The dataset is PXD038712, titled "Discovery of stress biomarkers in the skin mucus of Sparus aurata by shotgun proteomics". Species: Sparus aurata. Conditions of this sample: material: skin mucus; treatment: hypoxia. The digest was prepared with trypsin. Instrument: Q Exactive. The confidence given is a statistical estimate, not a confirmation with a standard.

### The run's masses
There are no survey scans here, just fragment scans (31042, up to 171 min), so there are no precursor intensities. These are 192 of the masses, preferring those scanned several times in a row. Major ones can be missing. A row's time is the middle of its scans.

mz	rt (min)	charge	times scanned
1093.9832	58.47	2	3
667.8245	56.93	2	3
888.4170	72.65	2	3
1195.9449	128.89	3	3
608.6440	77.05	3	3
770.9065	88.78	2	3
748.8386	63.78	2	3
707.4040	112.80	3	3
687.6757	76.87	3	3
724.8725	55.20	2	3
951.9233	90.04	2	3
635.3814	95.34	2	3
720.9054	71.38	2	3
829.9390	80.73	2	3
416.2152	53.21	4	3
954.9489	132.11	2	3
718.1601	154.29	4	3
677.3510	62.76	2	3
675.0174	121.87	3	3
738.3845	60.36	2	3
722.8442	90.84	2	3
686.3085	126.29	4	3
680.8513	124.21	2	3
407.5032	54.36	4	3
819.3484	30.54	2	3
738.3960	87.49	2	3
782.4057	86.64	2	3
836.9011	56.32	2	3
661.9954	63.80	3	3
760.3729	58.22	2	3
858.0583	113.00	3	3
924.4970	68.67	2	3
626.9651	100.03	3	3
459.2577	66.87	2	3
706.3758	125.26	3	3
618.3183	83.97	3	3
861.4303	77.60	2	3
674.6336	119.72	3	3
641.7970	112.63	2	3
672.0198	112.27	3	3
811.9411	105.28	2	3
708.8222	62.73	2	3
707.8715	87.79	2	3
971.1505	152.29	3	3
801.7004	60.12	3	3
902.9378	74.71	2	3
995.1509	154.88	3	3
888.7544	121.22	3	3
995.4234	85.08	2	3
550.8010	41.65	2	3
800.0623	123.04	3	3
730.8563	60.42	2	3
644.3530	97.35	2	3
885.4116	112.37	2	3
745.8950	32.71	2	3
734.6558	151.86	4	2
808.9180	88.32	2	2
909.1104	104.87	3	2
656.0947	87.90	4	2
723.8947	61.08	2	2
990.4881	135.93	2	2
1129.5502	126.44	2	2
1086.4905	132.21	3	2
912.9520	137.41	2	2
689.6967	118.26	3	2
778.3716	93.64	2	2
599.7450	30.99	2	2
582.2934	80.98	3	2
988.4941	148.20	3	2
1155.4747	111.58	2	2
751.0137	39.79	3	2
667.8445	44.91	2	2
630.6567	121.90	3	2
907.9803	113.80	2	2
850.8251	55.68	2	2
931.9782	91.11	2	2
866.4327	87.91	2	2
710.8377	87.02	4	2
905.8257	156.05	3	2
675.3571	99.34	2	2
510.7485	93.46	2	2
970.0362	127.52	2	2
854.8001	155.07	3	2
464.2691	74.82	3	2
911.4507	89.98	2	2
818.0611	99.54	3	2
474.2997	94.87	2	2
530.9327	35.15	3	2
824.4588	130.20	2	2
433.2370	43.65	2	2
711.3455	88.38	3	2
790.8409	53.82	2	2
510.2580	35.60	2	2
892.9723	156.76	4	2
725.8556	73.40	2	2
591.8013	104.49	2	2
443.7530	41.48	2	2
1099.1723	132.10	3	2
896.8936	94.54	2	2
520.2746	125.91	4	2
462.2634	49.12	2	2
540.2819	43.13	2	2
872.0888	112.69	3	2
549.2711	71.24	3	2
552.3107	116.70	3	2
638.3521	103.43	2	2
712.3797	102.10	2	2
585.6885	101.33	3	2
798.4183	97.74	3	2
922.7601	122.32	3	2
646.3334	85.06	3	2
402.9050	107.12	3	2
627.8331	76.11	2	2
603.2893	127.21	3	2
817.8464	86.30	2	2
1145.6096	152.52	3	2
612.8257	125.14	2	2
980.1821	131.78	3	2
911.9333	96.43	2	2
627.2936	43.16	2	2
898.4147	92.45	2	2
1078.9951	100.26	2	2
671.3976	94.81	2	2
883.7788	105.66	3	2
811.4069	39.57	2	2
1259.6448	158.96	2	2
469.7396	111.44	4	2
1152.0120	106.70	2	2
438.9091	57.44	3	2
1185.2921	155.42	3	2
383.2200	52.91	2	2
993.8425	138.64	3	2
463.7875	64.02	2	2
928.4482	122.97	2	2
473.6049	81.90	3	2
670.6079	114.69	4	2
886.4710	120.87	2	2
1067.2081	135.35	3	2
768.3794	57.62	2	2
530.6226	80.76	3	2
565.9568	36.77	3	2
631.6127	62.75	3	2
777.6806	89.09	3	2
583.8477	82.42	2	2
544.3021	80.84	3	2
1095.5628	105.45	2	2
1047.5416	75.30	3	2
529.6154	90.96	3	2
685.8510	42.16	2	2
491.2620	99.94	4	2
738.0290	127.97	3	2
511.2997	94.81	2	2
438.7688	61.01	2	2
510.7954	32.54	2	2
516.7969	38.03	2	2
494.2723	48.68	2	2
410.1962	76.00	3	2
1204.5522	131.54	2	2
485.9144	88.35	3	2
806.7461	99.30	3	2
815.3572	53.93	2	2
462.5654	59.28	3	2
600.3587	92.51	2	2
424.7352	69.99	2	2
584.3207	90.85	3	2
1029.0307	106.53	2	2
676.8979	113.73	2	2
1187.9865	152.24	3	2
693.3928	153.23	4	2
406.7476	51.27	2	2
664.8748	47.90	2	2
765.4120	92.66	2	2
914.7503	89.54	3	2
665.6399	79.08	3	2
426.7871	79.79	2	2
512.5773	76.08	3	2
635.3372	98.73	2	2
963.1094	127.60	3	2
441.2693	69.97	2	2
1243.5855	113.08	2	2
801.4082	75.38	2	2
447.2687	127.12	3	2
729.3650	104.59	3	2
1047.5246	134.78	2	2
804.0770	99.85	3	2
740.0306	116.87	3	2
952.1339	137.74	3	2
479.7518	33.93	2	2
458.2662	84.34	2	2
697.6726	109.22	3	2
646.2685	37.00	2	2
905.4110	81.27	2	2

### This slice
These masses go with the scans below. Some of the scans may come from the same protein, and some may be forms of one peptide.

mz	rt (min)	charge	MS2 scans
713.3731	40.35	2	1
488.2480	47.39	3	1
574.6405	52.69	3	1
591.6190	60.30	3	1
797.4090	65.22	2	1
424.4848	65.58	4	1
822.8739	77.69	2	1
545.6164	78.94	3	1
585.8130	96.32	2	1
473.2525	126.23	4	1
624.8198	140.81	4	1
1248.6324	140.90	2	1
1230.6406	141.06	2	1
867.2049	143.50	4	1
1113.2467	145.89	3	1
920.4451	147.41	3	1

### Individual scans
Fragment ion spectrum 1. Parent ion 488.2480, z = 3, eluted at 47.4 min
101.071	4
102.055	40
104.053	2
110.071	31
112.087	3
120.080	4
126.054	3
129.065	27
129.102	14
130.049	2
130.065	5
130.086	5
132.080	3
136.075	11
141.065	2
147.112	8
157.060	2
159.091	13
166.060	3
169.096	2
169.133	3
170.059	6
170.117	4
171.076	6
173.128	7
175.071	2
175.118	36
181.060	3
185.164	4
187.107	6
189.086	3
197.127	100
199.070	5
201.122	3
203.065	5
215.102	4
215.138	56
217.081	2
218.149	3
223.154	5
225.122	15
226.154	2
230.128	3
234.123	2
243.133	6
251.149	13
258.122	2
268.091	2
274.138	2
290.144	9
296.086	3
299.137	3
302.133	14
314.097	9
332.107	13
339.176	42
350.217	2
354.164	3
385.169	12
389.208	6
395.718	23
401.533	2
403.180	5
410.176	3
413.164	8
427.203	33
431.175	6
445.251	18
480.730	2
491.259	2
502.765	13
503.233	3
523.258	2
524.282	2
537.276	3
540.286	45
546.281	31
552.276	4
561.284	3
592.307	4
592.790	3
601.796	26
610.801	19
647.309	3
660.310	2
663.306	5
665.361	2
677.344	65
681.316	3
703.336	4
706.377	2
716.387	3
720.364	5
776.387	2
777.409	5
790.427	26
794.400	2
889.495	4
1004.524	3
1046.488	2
Interpreted peaks:
175.12 → y(1) +R
290.14 → y(2) +D
427.20 → y(3) +H
540.29 → y(4) +L
677.34 → y(5) +H
339.18 → y(5)^2+
790.43 → y(6) +I
395.72 → y(6)^2+
889.50 → y(7) +V
445.25 → y(7)^2+
1004.52 → y(8) +D
502.77 → y(8)^2+
546.28 → y(9)^2+ +S
610.80 → y(10)^2+ +E
243.13 → b(2) +EI
410.18 → y(3)-NH3
523.26 → y(4)-NH3
537.28 → y(9)-H2O^2+
601.80 → y(10)-H2O^2+
225.12 → b(2)-H2O
354.16 → b(3)-H2O
102.06 → a(1)
215.14 → a(2)
175.07 → int SD-CO
187.11 → int DV-CO
189.09 → int ES-CO
199.07 → int ES-H2O
203.07 → int SD
215.10 → int DV
217.08 → int ES
223.15 → int IH-CO
251.15 → int IH
302.13 → int SDV
314.10 → int ESD-H2O
332.11 → int ESD
350.22 → int VIH
431.18 → int ESDV
503.23 → int HLHD
110.07 → imm H
112.09 → imm R-NH3
Best hit: EIESDVIHLHDR (prob. 0.99)
Source protein: Envoplakin a (evpla, A0A671YGU6)

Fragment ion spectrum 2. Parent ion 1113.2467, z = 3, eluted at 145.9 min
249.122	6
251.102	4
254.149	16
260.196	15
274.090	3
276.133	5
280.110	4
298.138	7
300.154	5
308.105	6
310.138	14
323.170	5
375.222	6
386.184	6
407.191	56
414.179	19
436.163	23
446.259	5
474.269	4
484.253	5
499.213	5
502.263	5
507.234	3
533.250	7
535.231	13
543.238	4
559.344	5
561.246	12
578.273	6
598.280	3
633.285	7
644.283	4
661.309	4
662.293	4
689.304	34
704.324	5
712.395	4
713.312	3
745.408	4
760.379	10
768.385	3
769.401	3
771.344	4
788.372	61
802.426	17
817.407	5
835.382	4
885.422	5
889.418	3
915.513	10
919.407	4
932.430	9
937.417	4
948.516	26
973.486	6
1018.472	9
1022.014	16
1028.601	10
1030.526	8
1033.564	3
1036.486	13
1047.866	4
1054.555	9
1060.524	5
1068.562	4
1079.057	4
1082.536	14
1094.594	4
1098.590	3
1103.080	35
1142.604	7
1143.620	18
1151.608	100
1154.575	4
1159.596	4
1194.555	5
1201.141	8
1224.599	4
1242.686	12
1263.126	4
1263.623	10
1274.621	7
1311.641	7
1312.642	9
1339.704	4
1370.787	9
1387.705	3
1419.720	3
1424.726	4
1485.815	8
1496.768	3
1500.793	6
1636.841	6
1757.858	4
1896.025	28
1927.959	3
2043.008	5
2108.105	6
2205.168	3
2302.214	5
Interpreted peaks:
260.20 → y(2) +IK
375.22 → y(3) +D
446.26 → y(4) +A
559.34 → y(5) +L
745.41 → y(7) +GE
802.43 → y(8) +G
915.51 → y(9) +L
1028.60 → y(10) +L
1143.62 → y(11) +D
1242.69 → y(12) +V
1370.79 → y(13) +K
1485.82 → y(14) +D
1896.03 → y(18)
948.52 → y(18)^2+
2108.11 → y(20) +PD
1054.56 → y(20)^2+
2205.17 → y(21) +P
1103.08 → y(21)^2+
2302.21 → y(22) +P
1151.61 → y(22)^2+
1201.14 → y(23)^2+ +V
1496.77 → y(28)^2+
1030.53 → y(29)^3+ +P
249.12 → b(2) +TF
502.26 → b(5) +PGV
662.29 → b(6) +C[Carbamidomethyl]
937.42 → b(8) +FQ
1036.49 → b(9) +V
1142.60 → y(22)-H2O^2+
484.25 → b(5)-H2O
644.28 → b(6)-H2O
919.41 → b(8)-H2O
1018.47 → b(9)-H2O
474.27 → a(5)
254.15 → int PGV
276.13 → int FQ
280.11 → int C[Carbamidomethyl]F-CO
298.14 → int PEA
300.15 → int AID
308.11 → int C[Carbamidomethyl]F
310.14 → int PPD
407.19 → int PPPD
414.18 → int PGVC[Carbamidomethyl]
436.16 → int C[Carbamidomethyl]FQ
535.23 → int VC[Carbamidomethyl]FQ
561.25 → int PGVC[Carbamidomethyl]F
633.29 → int PPPDPE
689.30 → int PGVC[Carbamidomethyl]FQ
Best hit: TFPGVC[Carbamidomethyl]FQVPPPDPEAIDKVDLLGGELADIK (prob. 0.90)
Source protein: Envoplakin a (evpla, A0A671YGU6)

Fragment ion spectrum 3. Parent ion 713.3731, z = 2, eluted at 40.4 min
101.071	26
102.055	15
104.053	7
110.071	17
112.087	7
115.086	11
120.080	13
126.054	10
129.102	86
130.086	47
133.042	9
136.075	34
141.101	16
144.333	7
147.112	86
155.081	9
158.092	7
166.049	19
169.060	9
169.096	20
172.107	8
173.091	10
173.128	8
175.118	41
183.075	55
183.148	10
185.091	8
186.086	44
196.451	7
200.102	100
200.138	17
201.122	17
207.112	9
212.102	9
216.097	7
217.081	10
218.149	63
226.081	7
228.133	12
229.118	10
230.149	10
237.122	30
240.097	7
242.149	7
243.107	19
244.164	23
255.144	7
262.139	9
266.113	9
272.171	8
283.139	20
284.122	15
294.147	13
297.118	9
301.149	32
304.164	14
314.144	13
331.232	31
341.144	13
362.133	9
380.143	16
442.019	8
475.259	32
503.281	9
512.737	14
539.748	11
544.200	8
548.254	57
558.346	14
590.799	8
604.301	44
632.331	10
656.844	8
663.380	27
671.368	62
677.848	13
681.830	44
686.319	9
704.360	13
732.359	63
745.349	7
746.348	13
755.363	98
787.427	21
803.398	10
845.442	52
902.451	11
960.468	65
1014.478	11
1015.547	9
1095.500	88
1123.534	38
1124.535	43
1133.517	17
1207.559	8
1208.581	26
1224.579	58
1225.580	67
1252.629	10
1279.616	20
Interpreted peaks:
147.11 → y(1) +K
218.15 → y(2) +A
331.23 → y(3) +L
503.28 → y(5) +GD
671.37 → y(7) +PA
677.85 → y(13)^2+
169.10 → b(2) +AP
755.36 → b(7)
1095.50 → b(11)
548.25 → b(11)^2+
1208.58 → b(12) +L
1279.62 → b(13) +A
129.10 → y(1)-H2O
130.09 → y(1)-NH3
200.14 → y(2)-H2O
201.12 → y(2)-NH3
141.10 → a(2)
704.36 → precursor-H2O^2+
284.12 → int DPA
341.14 → int DPAG
112.09 → imm R-NH3
Best hit: APLSRDDPAGDLAK (prob. 0.99)
Source protein: Envoplakin a (evpla, A0A671YGU6)
Probable second peptide in the scan: AQTYDLQESNVR/2 at m/z 712.34, with y(1) 175.12, b(2) 200.10, b(3) 301.15, y(4) 475.26, y(5) 604.30, y(6) 732.36, y(7) 845.44, y(8) 960.47, y(9) 1123.53, y(10) 1224.58

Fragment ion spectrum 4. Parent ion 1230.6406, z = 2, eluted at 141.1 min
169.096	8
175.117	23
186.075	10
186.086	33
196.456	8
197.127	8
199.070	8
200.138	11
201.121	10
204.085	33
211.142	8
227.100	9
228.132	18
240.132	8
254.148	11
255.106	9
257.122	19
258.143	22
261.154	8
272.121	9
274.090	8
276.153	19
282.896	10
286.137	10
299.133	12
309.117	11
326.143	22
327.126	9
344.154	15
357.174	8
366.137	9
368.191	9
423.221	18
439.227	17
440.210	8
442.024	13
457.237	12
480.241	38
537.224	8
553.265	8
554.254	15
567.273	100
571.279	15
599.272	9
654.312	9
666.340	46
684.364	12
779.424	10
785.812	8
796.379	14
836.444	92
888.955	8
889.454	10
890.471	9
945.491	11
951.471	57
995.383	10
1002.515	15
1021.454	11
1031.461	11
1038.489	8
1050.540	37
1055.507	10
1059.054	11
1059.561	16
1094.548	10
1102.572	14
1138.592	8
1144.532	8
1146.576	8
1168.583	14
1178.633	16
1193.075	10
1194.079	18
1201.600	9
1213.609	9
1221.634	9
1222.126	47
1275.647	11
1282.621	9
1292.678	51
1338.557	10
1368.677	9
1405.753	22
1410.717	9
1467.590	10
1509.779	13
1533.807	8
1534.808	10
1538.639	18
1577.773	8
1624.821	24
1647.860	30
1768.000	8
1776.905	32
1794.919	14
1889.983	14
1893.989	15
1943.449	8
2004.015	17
Interpreted peaks:
276.15 → y(2) +EK
423.22 → y(3) +F
480.24 → y(4) +G
567.27 → y(5) +S
666.34 → y(6) +V
779.42 → y(7) +L
836.44 → y(8) +G
951.47 → y(9) +D
1050.54 → y(10) +V
1178.63 → y(11) +K
1292.68 → y(12) +N
1405.75 → y(13) +I
1533.81 → y(14) +Q
1647.86 → y(15) +N
1776.91 → y(16) +E
888.96 → y(16)^2+
1889.98 → y(17) +L
945.49 → y(17)^2+
2004.02 → y(18) +N
1002.52 → y(18)^2+
1059.05 → y(19)^2+ +L
1102.57 → y(20)^2+ +S
186.09 → b(2) +AN
257.12 → b(3) +A
344.15 → b(4) +S
457.24 → b(5) +L
571.28 → b(6) +N
684.36 → b(7) +L
1055.51 → b(10) +ENQ
1168.58 → b(11) +I
1282.62 → b(12) +N
1410.72 → b(13) +K
1509.78 → b(14) +V
1624.82 → b(15) +D
1794.92 → b(17) +GL
1893.99 → b(18) +V
258.14 → y(2)-H2O
1275.65 → y(12)-NH3
326.14 → b(4)-H2O
327.13 → b(4)-NH3
439.23 → b(5)-H2O
440.21 → b(5)-NH3
553.27 → b(6)-H2O
554.25 → b(6)-NH3
796.38 → b(8)-NH3
889.45 → b(17)-NH3^2+
1221.63 → precursor-H2O^2+
1222.13 → precursor-NH3^2+
200.14 → int LN-CO
201.12 → int SL
228.13 → int LN
272.12 → int VDG
286.14 → int DGL
357.17 → int NLE
1059.56 → y(19)^2+ isotope
1534.81 → y(14) isotope
Best hit: ANASLNLENQINKVDGLVSGFEK (prob. 0.99)
Source protein: Envoplakin a (evpla, A0A671YGU6)

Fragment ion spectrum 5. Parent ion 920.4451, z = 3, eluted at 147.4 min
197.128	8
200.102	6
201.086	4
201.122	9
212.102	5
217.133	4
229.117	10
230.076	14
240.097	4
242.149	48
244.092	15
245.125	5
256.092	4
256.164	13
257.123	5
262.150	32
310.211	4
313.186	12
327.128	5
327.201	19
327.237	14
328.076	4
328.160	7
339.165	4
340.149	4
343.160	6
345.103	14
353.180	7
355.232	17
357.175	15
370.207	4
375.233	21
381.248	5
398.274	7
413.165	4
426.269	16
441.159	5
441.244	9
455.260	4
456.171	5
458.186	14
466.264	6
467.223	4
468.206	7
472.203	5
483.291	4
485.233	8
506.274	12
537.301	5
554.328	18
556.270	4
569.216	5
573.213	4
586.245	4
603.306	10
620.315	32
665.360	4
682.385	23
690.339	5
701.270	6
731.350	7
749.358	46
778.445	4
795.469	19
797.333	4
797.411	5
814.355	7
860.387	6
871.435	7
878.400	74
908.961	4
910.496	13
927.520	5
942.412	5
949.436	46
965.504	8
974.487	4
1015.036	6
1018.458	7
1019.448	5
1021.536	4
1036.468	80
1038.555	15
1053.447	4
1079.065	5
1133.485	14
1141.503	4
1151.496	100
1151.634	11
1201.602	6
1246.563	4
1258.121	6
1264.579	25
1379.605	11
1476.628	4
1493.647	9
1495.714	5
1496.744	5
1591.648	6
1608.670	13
Interpreted peaks:
262.15 → y(2) +SR
375.23 → y(3) +L
506.27 → y(4) +M
620.32 → y(5) +N
749.36 → y(6) +E
878.40 → y(7) +E
949.44 → y(8) +A
1036.47 → y(9) +S
1151.50 → y(10) +D
1264.58 → y(11) +L
1379.61 → y(12) +D
1493.65 → y(13) +N
1608.67 → y(14) +D
242.15 → b(3) +VAA
355.23 → b(4) +L
426.27 → b(5) +A
554.33 → b(6) +Q
682.39 → b(7) +Q
795.47 → b(8) +L
910.50 → b(9) +D
1038.56 → b(10) +Q
1151.63 → b(11) +L
245.13 → y(2)-NH3
731.35 → y(6)-H2O
860.39 → y(7)-H2O
1018.46 → y(9)-H2O
1019.45 → y(9)-NH3
1133.49 → y(10)-H2O
1246.56 → y(11)-H2O
1476.63 → y(13)-NH3
1591.65 → y(14)-NH3
537.30 → b(6)-NH3
665.36 → b(7)-NH3
778.45 → b(8)-NH3
1021.54 → b(10)-NH3
327.24 → a(4)
398.27 → a(5)
200.10 → int AQ
201.09 → int AE
201.12 → int LS
229.12 → int LD
230.08 → int DN
244.09 → int DQ
256.16 → int AAL
257.12 → int QQ
313.19 → int LAQ
327.20 → int AALA
328.16 → int AQQ
343.16 → int LDN
345.10 → int DND
357.18 → int QLD
370.21 → int QQL
441.24 → int LAQQ
458.19 → int LDND
472.20 → int DQLD
485.23 → int QQLD
Best hit: VAALAQQLDQLDNDLDSAEENMLSR (prob. 0.99)
Source protein: Envoplakin a (evpla, A0A671YGU6)

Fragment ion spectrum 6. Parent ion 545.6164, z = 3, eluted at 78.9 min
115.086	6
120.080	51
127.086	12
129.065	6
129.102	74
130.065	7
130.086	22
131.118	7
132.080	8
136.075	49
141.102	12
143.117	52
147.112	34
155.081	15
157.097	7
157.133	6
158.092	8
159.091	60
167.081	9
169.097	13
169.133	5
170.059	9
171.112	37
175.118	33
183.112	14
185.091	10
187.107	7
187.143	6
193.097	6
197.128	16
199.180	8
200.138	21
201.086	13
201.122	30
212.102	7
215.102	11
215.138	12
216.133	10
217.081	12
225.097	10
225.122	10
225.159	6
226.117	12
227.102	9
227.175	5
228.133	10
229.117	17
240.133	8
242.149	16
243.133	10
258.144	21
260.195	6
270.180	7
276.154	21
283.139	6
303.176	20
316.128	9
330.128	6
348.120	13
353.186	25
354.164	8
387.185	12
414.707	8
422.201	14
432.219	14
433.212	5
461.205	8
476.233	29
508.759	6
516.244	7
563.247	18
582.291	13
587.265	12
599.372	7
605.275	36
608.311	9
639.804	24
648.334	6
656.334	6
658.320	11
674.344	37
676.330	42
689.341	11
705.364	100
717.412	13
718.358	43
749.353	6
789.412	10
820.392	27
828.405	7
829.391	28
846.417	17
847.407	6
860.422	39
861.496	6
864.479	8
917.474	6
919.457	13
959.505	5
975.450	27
Interpreted peaks:
147.11 → y(1) +K
276.15 → y(2) +E
476.23 → y(4) +AE
605.28 → y(5) +E
718.36 → y(6) +L
846.42 → y(7) +Q
959.51 → y(8) +L
216.13 → b(2) +SK
563.25 → b(5) +SEM
676.33 → b(6) +L
789.41 → b(7) +L
917.47 → b(8) +Q
129.10 → y(1)-H2O
130.09 → y(1)-NH3
258.14 → y(2)-H2O
387.19 → y(3)-H2O
587.27 → y(5)-H2O
828.41 → y(7)-H2O
829.39 → y(7)-NH3
414.71 → y(7)-H2O^2+
658.32 → b(6)-H2O
648.33 → a(6)
330.13 → int EAE
348.12 → int SEM
461.21 → int SEML
Best hit: SKSEMLLQLEAEEK (prob. 0.99)
Source protein: Envoplakin a (evpla, A0A671YGU6)
Probable second peptide in the scan: GLVDPSQFAR/2 at m/z 545.29, with b(2) 171.11, y(1) 175.12, b(3) 270.18, y(5) 608.31, y(6) 705.36, y(7) 820.39, y(8) 919.46

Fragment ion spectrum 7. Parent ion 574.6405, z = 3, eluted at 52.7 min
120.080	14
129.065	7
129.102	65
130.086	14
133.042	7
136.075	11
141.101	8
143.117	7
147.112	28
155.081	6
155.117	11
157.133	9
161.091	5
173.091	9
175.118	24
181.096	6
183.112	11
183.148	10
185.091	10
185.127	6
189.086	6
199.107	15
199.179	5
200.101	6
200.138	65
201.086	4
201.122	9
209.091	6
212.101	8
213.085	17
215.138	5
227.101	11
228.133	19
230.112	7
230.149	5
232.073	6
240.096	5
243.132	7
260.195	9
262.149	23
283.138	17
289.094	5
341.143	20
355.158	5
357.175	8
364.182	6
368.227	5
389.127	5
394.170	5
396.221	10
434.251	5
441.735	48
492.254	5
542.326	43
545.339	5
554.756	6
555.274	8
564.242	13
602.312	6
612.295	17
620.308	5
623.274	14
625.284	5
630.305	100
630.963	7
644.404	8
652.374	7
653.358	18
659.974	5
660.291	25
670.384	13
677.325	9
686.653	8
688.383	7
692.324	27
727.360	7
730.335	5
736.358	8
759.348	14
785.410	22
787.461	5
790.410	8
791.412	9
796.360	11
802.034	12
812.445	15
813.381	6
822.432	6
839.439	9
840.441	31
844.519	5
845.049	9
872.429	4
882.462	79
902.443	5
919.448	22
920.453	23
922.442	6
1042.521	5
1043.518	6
Interpreted peaks:
147.11 → y(1) +K
260.20 → y(2) +I
542.33 → y(5) +PNA
670.38 → y(6) +Q
785.41 → y(7) +D
882.46 → y(8) +P
441.74 → y(8)^2+
630.31 → b(6)
727.36 → b(7) +P
364.18 → b(7)^2+
840.44 → b(8) +I
129.10 → y(1)-H2O
130.09 → y(1)-NH3
653.36 → y(6)-NH3
555.27 → b(5)-H2O
612.30 → b(6)-H2O
822.43 → b(8)-H2O
602.31 → a(6)
812.45 → a(8)
283.14 → int PNA
341.14 → int PDQ
389.13 → int SEDG
396.22 → int PNAI
623.27 → int PDQPNA
Best hit: KLSEDGPIPDQPNAIK (prob. 0.99)
Source protein: Envoplakin a (evpla, A0A671YGU6)
Probable second peptide in the scan: NIELIC[Carbamidomethyl]QEK/2 at m/z 573.79, with b(2) 228.13, b(3) 357.18, y(4) 564.24, y(5) 677.33, y(6) 790.41, y(7) 919.45

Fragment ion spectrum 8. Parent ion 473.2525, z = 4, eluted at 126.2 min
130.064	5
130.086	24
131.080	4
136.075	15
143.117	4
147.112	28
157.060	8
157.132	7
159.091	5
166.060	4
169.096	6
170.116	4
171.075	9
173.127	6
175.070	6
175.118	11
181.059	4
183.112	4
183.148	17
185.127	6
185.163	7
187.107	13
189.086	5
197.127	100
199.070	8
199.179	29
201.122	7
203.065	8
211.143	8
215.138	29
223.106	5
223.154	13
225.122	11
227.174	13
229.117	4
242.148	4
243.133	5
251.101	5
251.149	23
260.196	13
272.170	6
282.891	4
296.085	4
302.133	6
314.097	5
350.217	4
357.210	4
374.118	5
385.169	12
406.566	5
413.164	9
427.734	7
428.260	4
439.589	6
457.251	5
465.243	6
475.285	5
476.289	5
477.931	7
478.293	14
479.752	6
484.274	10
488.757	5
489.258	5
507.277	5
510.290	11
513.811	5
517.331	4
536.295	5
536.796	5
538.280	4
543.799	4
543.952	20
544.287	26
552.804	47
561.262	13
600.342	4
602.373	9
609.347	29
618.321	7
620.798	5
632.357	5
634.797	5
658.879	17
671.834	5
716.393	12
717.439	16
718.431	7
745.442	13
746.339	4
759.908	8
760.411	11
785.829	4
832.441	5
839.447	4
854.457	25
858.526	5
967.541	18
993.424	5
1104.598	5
Against scan 1, the neutral mass is about 427.26 Da heavier. The peaks in common include that scan's b(2). Moved by the same mass, divided by the ion's charge: that scan's y(1) to 602.37 (y(4) here), y(3) to 854.46 (y(6) here), y(4) to 967.54 (y(7) here), y(5) to 1104.60 (y(8) here), y(5)^2+ to 552.80 (y(8)^2+ here).
Interpreted peaks:
147.11 → y(1) +K
260.20 → y(2) +L
602.37 → y(4) +RW
854.46 → y(6) +HD
427.73 → y(6)^2+
967.54 → y(7) +L
484.27 → y(7)^2+
1104.60 → y(8) +H
552.80 → y(8)^2+
609.35 → y(9)^2+ +I
406.57 → y(9)^3+
658.88 → y(10)^2+ +V
439.59 → y(10)^3+
716.39 → y(11)^2+ +D
477.93 → y(11)^3+
759.91 → y(12)^2+ +S
243.13 → b(2) +EI
130.09 → y(1)-NH3
428.26 → y(3)-H2O
543.80 → y(8)-H2O^2+
544.29 → y(8)-NH3^2+
600.34 → y(9)-H2O^2+
225.12 → b(2)-H2O
215.14 → a(2)
302.13 → int SDV
350.22 → int VIH
465.24 → int DVIH
159.09 → imm W
760.41 → y(12)^2+ isotope
Best hit: EIESDVIHLHDRWLK (prob. 0.99)
Source protein: Envoplakin a (evpla, A0A671YGU6)
Probable second peptide in the scan: LKDEEMLAPILDKLEK/4 at m/z 472.01, with b(3) 357.21, y(4) 517.33, y(5) 632.36, y(6) 745.44, b(6) 746.34, y(7) 858.53

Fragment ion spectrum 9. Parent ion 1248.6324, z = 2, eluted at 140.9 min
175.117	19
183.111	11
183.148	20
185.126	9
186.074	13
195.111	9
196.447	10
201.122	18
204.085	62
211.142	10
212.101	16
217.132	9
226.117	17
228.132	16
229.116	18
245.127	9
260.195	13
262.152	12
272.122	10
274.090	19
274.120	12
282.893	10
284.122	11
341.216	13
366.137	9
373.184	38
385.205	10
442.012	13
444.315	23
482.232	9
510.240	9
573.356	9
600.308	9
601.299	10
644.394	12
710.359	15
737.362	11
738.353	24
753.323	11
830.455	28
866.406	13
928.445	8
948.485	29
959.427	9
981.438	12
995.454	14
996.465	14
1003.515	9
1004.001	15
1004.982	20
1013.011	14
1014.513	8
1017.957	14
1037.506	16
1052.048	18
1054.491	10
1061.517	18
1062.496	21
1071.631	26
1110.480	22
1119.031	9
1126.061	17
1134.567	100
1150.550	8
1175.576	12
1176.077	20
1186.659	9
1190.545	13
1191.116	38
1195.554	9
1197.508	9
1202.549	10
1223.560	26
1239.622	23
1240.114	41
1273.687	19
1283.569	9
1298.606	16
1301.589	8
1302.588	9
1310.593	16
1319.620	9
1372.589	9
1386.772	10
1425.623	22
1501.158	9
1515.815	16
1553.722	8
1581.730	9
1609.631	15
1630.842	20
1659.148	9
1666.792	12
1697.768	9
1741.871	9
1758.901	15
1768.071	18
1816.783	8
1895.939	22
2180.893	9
Interpreted peaks:
260.20 → y(2) +LK
444.32 → y(4) +AL
573.36 → y(5) +E
644.39 → y(6) +A
830.46 → y(8) +GE
1071.63 → y(10) +KL
1186.66 → y(11) +D
1273.69 → y(12) +S
1386.77 → y(13) +I
1515.82 → y(14) +E
1630.84 → y(15) +D
1758.90 → y(16) +Q
1895.94 → y(17) +H
948.49 → y(17)^2+
1134.57 → y(20)^2+ +PFQ
1191.12 → y(21)^2+ +L
229.12 → b(2) +DL
601.30 → b(5) +PFQ
738.35 → b(6) +H
866.41 → b(7) +Q
981.44 → b(8) +D
1110.48 → b(9) +E
1223.56 → b(10) +I
1310.59 → b(11) +S
1425.62 → b(12) +D
1553.72 → b(13) +K
1666.79 → b(14) +L
1062.50 → b(19)^2+
1119.03 → b(20)^2+ +L
1175.58 → b(21)^2+ +L
1741.87 → y(16)-NH3
1003.52 → y(18)-H2O^2+
1004.00 → y(18)-NH3^2+
1126.06 → y(20)-NH3^2+
1017.96 → b(18)-H2O^2+
201.12 → a(2)
710.36 → a(6)
1239.62 → precursor-H2O^2+
1240.11 → precursor-NH3^2+
183.15 → int LP-CO
185.13 → int AL
211.14 → int LP
217.13 → int PF-CO
245.13 → int PF
272.12 → int AEA
373.18 → int PFQ
385.21 → int AEAL
510.24 → int PFQH
753.32 → int PFQHQD
1176.08 → b(21)^2+ isotope
Best hit: DLPFQHQDEISDKLGEAEALLK (prob. 0.99)
Source protein: Envoplakin a (evpla, A0A671YGU6)

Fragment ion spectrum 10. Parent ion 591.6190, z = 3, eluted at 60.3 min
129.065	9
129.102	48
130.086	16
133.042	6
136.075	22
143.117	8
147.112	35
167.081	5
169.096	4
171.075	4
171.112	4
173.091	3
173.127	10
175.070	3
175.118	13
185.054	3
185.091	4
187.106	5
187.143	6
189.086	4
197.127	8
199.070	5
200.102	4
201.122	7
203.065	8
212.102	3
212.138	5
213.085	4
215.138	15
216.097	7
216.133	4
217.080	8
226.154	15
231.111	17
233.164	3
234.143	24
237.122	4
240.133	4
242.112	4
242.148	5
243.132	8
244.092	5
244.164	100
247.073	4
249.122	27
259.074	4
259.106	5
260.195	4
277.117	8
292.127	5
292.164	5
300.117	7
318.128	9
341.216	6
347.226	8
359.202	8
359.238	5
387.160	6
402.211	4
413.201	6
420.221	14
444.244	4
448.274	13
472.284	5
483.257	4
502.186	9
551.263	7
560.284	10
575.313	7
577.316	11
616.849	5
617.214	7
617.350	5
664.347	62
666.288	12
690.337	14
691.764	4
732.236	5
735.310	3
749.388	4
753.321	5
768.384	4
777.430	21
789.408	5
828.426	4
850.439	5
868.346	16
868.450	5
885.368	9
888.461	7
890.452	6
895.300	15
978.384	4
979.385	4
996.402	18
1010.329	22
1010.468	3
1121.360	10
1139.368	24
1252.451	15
Interpreted peaks:
147.11 → y(1) +K
234.14 → y(2) +S
347.23 → y(3) +L
448.27 → y(4) +T
577.32 → y(5) +E
664.35 → y(6) +S
777.43 → y(7) +L
292.16 → b(2) +KY
420.22 → b(3) +Q
551.26 → b(4) +M
666.29 → b(5) +D
753.32 → b(6) +S
868.35 → b(7) +D
996.40 → b(8) +Q
129.10 → y(1)-H2O
130.09 → y(1)-NH3
216.13 → y(2)-H2O
560.28 → y(5)-NH3
888.46 → y(8)-NH3
444.24 → y(8)-H2O^2+
402.21 → b(3)-H2O
735.31 → b(6)-H2O
978.38 → b(8)-H2O
979.39 → b(8)-NH3
300.12 → int SET-H2O
318.13 → int SET
136.08 → imm Y
Best hit: KYQMDSDQLSETLSK (prob. 0.99)
Source protein: Envoplakin a (evpla, A0A671YGU6)

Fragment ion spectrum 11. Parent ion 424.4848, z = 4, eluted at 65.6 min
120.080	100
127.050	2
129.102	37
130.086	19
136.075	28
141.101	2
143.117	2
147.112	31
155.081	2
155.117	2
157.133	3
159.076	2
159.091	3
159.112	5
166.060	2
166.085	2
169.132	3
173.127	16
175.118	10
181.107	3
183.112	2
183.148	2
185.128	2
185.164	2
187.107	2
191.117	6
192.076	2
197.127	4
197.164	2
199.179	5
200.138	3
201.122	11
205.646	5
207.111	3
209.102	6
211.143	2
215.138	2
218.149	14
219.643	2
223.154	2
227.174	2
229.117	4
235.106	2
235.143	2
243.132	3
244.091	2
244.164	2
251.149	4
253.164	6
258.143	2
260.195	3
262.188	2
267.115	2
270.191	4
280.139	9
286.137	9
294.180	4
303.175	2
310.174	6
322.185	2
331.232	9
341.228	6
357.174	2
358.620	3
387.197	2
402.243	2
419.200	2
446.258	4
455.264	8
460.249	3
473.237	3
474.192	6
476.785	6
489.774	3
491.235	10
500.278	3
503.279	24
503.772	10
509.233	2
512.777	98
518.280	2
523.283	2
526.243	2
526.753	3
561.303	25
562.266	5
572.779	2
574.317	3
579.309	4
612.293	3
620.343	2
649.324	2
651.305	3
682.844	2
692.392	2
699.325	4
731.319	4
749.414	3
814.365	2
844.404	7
Relative to scan 3, this peptide measures about 269.18 Da heavier. Shared peaks include scan 3's y(1), y(2), y(3) and y(5). Moved by the same mass, divided by the ion's charge: that scan's b(11)^2+ to 682.84 (b(13)^2+ here).
Interpreted peaks:
147.11 → y(1) +K
218.15 → y(2) +A
331.23 → y(3) +L
446.26 → y(4) +D
503.28 → y(5) +G
574.32 → y(6) +A
572.78 → y(11)^2+
270.19 → b(2) +LR
341.23 → b(3) +A
219.64 → b(4)^2+ +P
455.26 → b(8)^2+
512.78 → b(9)^2+ +D
561.30 → b(10)^2+ +P
682.84 → b(13)^2+ +AGD
129.10 → y(1)-H2O
130.09 → y(1)-NH3
200.14 → y(2)-H2O
201.12 → y(2)-NH3
253.16 → b(2)-NH3
503.77 → b(9)-H2O^2+
244.09 → int AGD
286.14 → int GDL
357.17 → int AGDL
474.19 → int SRDD
Best hit: LRAPLSRDDPAGDLAK (prob. 0.99)
Source protein: Envoplakin a (evpla, A0A671YGU6)

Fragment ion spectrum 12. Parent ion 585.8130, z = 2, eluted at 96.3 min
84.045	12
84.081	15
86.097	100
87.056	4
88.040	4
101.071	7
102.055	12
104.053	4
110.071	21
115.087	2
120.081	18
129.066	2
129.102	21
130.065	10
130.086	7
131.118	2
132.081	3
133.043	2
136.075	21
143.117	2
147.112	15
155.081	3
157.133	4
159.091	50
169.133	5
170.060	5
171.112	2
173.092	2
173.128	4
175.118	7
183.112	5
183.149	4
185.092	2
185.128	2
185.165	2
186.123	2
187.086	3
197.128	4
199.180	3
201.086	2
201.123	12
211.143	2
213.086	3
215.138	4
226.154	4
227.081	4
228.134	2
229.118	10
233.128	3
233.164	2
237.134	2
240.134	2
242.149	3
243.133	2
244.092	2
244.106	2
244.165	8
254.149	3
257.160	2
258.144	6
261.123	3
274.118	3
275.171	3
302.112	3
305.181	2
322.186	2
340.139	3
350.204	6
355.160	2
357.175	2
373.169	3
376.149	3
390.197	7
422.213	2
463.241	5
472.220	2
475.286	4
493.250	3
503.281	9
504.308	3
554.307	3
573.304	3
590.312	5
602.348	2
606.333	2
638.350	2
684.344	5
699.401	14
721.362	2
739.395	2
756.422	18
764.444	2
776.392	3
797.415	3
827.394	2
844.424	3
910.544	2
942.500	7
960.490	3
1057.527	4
Interpreted peaks:
147.11 → y(1) +K
390.20 → y(3) +NE
503.28 → y(4) +L
602.35 → y(5) +V
699.40 → y(6) +P
350.20 → y(6)^2+
756.42 → y(7) +G
942.50 → y(8) +W
1057.53 → y(9) +D
229.12 → b(2) +ID
472.22 → b(4) +WG
129.10 → y(1)-H2O
130.09 → y(1)-NH3
258.14 → y(2)-H2O
373.17 → y(3)-NH3
739.40 → y(7)-NH3
463.24 → y(8)-NH3^2+
201.12 → a(2)
155.08 → int GP
169.13 → int PV-CO
197.13 → int PV
228.13 → int LN
244.09 → int NE
244.11 → int WG
254.15 → int GPV
274.12 → int DW-CO
302.11 → int DW
357.18 → int LNE
84.05 → imm E-H2O
84.08 → imm K-NH3
86.10 → imm L/I
87.06 → imm N
88.04 → imm D
102.06 → imm E
159.09 → imm W
Best hit: IDWGPVLNEK (prob. 0.99)
Source protein: Envoplakin a (evpla, A0A671YGU6)

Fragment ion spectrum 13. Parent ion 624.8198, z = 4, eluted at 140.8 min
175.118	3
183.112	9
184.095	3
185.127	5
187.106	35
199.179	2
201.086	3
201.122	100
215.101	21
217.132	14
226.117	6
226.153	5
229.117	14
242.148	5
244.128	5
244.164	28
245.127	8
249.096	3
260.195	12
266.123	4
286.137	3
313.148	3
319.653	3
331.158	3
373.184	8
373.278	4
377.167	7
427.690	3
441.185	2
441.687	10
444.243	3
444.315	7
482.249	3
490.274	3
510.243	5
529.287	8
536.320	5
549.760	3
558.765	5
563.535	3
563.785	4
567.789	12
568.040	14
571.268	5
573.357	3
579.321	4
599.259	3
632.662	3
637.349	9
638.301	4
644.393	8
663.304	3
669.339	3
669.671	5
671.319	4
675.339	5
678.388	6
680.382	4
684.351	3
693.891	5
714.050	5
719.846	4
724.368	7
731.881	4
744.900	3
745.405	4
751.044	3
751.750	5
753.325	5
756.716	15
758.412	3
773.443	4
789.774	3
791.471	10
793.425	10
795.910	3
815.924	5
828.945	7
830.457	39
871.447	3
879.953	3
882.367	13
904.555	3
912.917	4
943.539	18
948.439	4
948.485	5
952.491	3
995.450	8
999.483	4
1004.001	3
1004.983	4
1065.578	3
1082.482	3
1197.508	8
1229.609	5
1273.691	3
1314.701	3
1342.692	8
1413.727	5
Same neutral mass as scan 9, in a different charge state and at about the same time. The peaks in common include scan 9's b(2), y(2), y(4), y(5), y(6), y(8), y(12) and y(17)^2+.
Interpreted peaks:
260.20 → y(2) +LK
373.28 → y(3) +L
444.32 → y(4) +A
573.36 → y(5) +E
644.39 → y(6) +A
830.46 → y(8) +GE
943.54 → y(9) +L
536.32 → y(10)^2+ +K
1273.69 → y(12) +SD
637.35 → y(12)^2+
693.89 → y(13)^2+ +I
758.41 → y(14)^2+ +E
815.92 → y(15)^2+ +D
879.95 → y(16)^2+ +Q
948.49 → y(17)^2+ +H
632.66 → y(17)^3+
675.34 → y(18)^3+ +Q
724.37 → y(19)^3+ +F
756.72 → y(20)^3+ +P
567.79 → y(20)^4+
229.12 → b(2) +DL
871.45 → y(16)-NH3^2+
1004.00 → y(18)-NH3^2+
201.12 → a(2)
313.15 → int SDK-H2O
331.16 → int SDK
373.18 → int PFQ
444.24 → int ISDK
510.24 → int PFQH
638.30 → int PFQHQ
753.33 → int PFQHQD
568.04 → y(20)^4+ isotope
Best hit: DLPFQHQDEISDKLGEAEALLK (prob. 0.99)
Source protein: Envoplakin a (evpla, A0A671YGU6)

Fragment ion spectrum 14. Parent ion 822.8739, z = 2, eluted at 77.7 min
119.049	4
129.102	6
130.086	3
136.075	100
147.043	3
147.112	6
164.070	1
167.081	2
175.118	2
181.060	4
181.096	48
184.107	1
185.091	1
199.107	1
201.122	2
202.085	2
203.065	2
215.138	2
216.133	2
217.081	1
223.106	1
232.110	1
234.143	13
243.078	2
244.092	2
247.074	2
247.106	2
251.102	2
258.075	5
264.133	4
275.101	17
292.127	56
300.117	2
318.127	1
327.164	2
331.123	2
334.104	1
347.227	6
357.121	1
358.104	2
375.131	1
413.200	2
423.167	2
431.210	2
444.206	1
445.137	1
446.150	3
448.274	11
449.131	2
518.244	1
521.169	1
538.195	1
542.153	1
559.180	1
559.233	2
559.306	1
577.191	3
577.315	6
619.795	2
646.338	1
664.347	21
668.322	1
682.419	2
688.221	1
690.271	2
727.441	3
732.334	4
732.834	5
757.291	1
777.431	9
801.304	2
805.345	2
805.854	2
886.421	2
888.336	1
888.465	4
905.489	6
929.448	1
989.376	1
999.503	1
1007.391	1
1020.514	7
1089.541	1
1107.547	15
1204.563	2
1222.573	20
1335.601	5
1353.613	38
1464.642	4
Compared with scan 10, this peptide measures about 128.10 Da lighter. Shared peaks include that scan's y(1), y(2), y(3), y(4), y(5), y(6) and y(7). Moved by the same mass: that scan's b(3) to 292.13 (b(2) here), b(4) to 423.17 (b(3) here), b(5) to 538.20 (b(4) here).
Interpreted peaks:
147.11 → y(1) +K
234.14 → y(2) +S
347.23 → y(3) +L
448.27 → y(4) +T
577.32 → y(5) +E
664.35 → y(6) +S
777.43 → y(7) +L
905.49 → y(8) +Q
1020.51 → y(9) +D
1107.55 → y(10) +S
1222.57 → y(11) +D
1353.61 → y(12) +M
292.13 → b(2) +YQ
423.17 → b(3) +M
538.20 → b(4) +D
129.10 → y(1)-H2O
130.09 → y(1)-NH3
216.13 → y(2)-H2O
559.31 → y(5)-H2O
646.34 → y(6)-H2O
888.47 → y(8)-NH3
1089.54 → y(10)-H2O
1204.56 → y(11)-H2O
1335.60 → y(12)-H2O
1464.64 → y(13)-NH3
732.33 → y(13)-H2O^2+
275.10 → b(2)-NH3
521.17 → b(4)-NH3
264.13 → a(2)
201.12 → int LS
203.07 → int DS
215.14 → int TL
217.08 → int SE
244.09 → int DQ
247.07 → int MD
300.12 → int SET-H2O
318.13 → int SET
331.12 → int SDQ
334.10 → int MDS
375.13 → int QMD
431.21 → int LSET
444.21 → int SDQL
446.15 → int DSDQ
449.13 → int MDSD
136.08 → imm Y
732.83 → y(13)-H2O^2+ isotope
Best hit: YQMDSDQLSETLSK (prob. 0.99)
Source protein: Envoplakin a (evpla, A0A671YGU6)

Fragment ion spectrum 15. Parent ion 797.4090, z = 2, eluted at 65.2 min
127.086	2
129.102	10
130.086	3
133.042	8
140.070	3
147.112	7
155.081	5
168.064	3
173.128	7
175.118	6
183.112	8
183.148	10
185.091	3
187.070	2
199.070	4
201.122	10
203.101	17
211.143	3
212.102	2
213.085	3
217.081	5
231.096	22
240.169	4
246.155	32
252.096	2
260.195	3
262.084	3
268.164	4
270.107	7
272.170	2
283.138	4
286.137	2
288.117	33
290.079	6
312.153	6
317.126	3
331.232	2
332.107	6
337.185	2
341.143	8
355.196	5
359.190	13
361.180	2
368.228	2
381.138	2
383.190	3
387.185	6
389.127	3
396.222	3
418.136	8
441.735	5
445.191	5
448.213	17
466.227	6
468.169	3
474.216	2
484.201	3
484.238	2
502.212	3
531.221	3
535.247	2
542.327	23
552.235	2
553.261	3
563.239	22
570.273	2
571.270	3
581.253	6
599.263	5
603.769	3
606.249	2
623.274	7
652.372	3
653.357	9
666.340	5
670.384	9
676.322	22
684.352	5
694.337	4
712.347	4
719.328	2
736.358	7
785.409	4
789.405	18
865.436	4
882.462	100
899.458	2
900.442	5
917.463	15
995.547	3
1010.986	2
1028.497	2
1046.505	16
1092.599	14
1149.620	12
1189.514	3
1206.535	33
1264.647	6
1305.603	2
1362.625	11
Compared with scan 7, the neutral mass is about 128.10 Da lighter. Shared peaks include scan 7's y(1), y(2), y(5), y(6), y(7), y(8) and y(8)^2+. Shifted by that mass: scan 7's b(6) to 502.21 (b(5) here), b(7) to 599.26 (b(6) here), b(8) to 712.35 (b(7) here).
Interpreted peaks:
147.11 → y(1) +K
260.20 → y(2) +I
331.23 → y(3) +A
542.33 → y(5) +PN
670.38 → y(6) +Q
785.41 → y(7) +D
882.46 → y(8) +P
441.74 → y(8)^2+
995.55 → y(9) +I
1092.60 → y(10) +P
1149.62 → y(11) +G
1264.65 → y(12) +D
201.12 → b(2) +LS
445.19 → b(4) +ED
502.21 → b(5) +G
599.26 → b(6) +P
712.35 → b(7) +I
129.10 → y(1)-H2O
130.09 → y(1)-NH3
653.36 → y(6)-NH3
865.44 → y(8)-NH3
183.11 → b(2)-H2O
312.15 → b(3)-H2O
484.20 → b(5)-H2O
581.25 → b(6)-H2O
694.34 → b(7)-H2O
173.13 → a(2)
474.22 → a(5)
571.27 → a(6)
684.35 → a(7)
268.16 → int GPI
270.11 → int DGP
283.14 → int PNA
332.11 → int SED
341.14 → int PDQ
383.19 → int DGPI
389.13 → int SEDG
396.22 → int PNAI
552.24 → int PDQPN
623.27 → int PDQPNA
Best hit: LSEDGPIPDQPNAIK (prob. 0.99)
Source protein: Envoplakin a (evpla, A0A671YGU6)
Probable second peptide in the scan: TEGVC[Carbamidomethyl]EQLIDSDAR/2 at m/z 796.86, with y(1) 175.12, b(2) 231.10, y(2) 246.16, b(3) 288.12, y(3) 361.18, b(4) 387.19, y(4) 448.21, y(5) 563.24, y(6) 676.32, y(7) 789.41, y(8) 917.46, y(9) 1046.51, y(10) 1206.54, y(11) 1305.60, y(12) 1362.63

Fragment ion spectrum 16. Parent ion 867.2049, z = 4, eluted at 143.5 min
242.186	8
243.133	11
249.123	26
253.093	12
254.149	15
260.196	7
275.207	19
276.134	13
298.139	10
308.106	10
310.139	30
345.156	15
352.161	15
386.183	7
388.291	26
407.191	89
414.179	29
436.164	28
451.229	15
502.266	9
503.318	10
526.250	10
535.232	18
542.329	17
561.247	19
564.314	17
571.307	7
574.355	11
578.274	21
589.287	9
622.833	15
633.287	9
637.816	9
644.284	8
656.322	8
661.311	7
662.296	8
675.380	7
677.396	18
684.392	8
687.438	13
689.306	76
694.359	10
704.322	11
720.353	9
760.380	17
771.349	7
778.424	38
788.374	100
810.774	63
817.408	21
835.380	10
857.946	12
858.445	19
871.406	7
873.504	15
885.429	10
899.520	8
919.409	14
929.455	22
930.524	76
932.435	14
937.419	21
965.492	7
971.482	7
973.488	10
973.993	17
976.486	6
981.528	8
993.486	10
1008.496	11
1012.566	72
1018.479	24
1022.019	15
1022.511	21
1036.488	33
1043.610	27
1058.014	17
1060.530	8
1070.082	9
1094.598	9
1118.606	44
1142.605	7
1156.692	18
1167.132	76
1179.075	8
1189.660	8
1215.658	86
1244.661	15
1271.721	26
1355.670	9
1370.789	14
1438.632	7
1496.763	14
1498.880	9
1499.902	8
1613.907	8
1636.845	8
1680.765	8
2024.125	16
Compared with scan 2, this peptide measures about 128.07 Da heavier. Recurring here: that scan's b(2), b(5), b(6), b(8) and b(9). Shifted by that mass, divided by the ion's charge: scan 2's y(10) to 1156.69 (y(11) here), y(13) to 1498.88 (y(14) here), y(14) to 1613.91 (y(15) here), y(18) to 2024.13 (y(19) here), y(18)^2+ to 1012.57 (y(19)^2+ here).
Interpreted peaks:
275.21 → y(2) +KK
388.29 → y(3) +I
503.32 → y(4) +D
574.36 → y(5) +A
687.44 → y(6) +L
873.50 → y(8) +GE
930.52 → y(9) +G
1043.61 → y(10) +L
1156.69 → y(11) +L
1271.72 → y(12) +D
1370.79 → y(13) +V
1498.88 → y(14) +K
1613.91 → y(15) +D
899.52 → y(17)^2+ +AI
2024.13 → y(19) +PE
1012.57 → y(19)^2+
675.38 → y(19)^3+
1070.08 → y(20)^2+ +D
1118.61 → y(21)^2+ +P
1167.13 → y(22)^2+ +P
778.42 → y(22)^3+
1215.66 → y(23)^2+ +P
810.77 → y(23)^3+
249.12 → b(2) +TF
502.27 → b(5) +PGV
662.30 → b(6) +C[Carbamidomethyl]
937.42 → b(8) +FQ
1036.49 → b(9) +V
644.28 → b(6)-H2O
919.41 → b(8)-H2O
1018.48 → b(9)-H2O
1008.50 → a(9)
242.19 → int IK
243.13 → int EL
254.15 → int PGV
276.13 → int FQ
298.14 → int PEA
308.11 → int C[Carbamidomethyl]F
310.14 → int PPD
407.19 → int PPPD
414.18 → int PGVC[Carbamidomethyl]
436.16 → int C[Carbamidomethyl]FQ
526.25 → int PEAID
535.23 → int VC[Carbamidomethyl]FQ
561.25 → int PGVC[Carbamidomethyl]F
633.29 → int PPPDPE
689.31 → int PGVC[Carbamidomethyl]FQ
Best hit: TFPGVC[Carbamidomethyl]FQVPPPDPEAIDKVDLLGGELADIKK (prob. 0.99)
Source protein: Envoplakin a (evpla, A0A671YGU6)

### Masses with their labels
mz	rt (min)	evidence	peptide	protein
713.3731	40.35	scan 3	APLSRDDPAGDLAK	evpla
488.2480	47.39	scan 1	EIESDVIHLHDR	evpla
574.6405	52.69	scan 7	KLSEDGPIPDQPNAIK	evpla
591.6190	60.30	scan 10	KYQMDSDQLSETLSK	evpla
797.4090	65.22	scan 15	LSEDGPIPDQPNAIK	evpla
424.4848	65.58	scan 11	LRAPLSRDDPAGDLAK	evpla
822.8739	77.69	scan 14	YQMDSDQLSETLSK	evpla
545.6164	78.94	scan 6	SKSEMLLQLEAEEK	evpla
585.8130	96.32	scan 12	IDWGPVLNEK	evpla
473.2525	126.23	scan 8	EIESDVIHLHDRWLK	evpla
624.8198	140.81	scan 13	DLPFQHQDEISDKLGEAEALLK	evpla
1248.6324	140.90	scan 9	DLPFQHQDEISDKLGEAEALLK	evpla
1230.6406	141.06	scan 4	ANASLNLENQINKVDGLVSGFEK	evpla
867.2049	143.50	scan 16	TFPGVC[Carbamidomethyl]FQVPPPDPEAIDKVDLLGGELADIKK	evpla
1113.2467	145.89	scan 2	TFPGVC[Carbamidomethyl]FQVPPPDPEAIDKVDLLGGELADIK	evpla
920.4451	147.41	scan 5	VAALAQQLDQLDNDLDSAEENMLSR	evpla

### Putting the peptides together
- Scans 1, 2, 3, 4, 5, 6, 7, 8, 9, 10, 11, 12, 13, 14, 15 and 16: 15 peptides of Envoplakin a (evpla, A0A671YGU6). These scans cover residues 59-80, 99-113, 134-143, 324-338, 352-365, 441-472, 503-543 and 607-645 of its 1991 residues.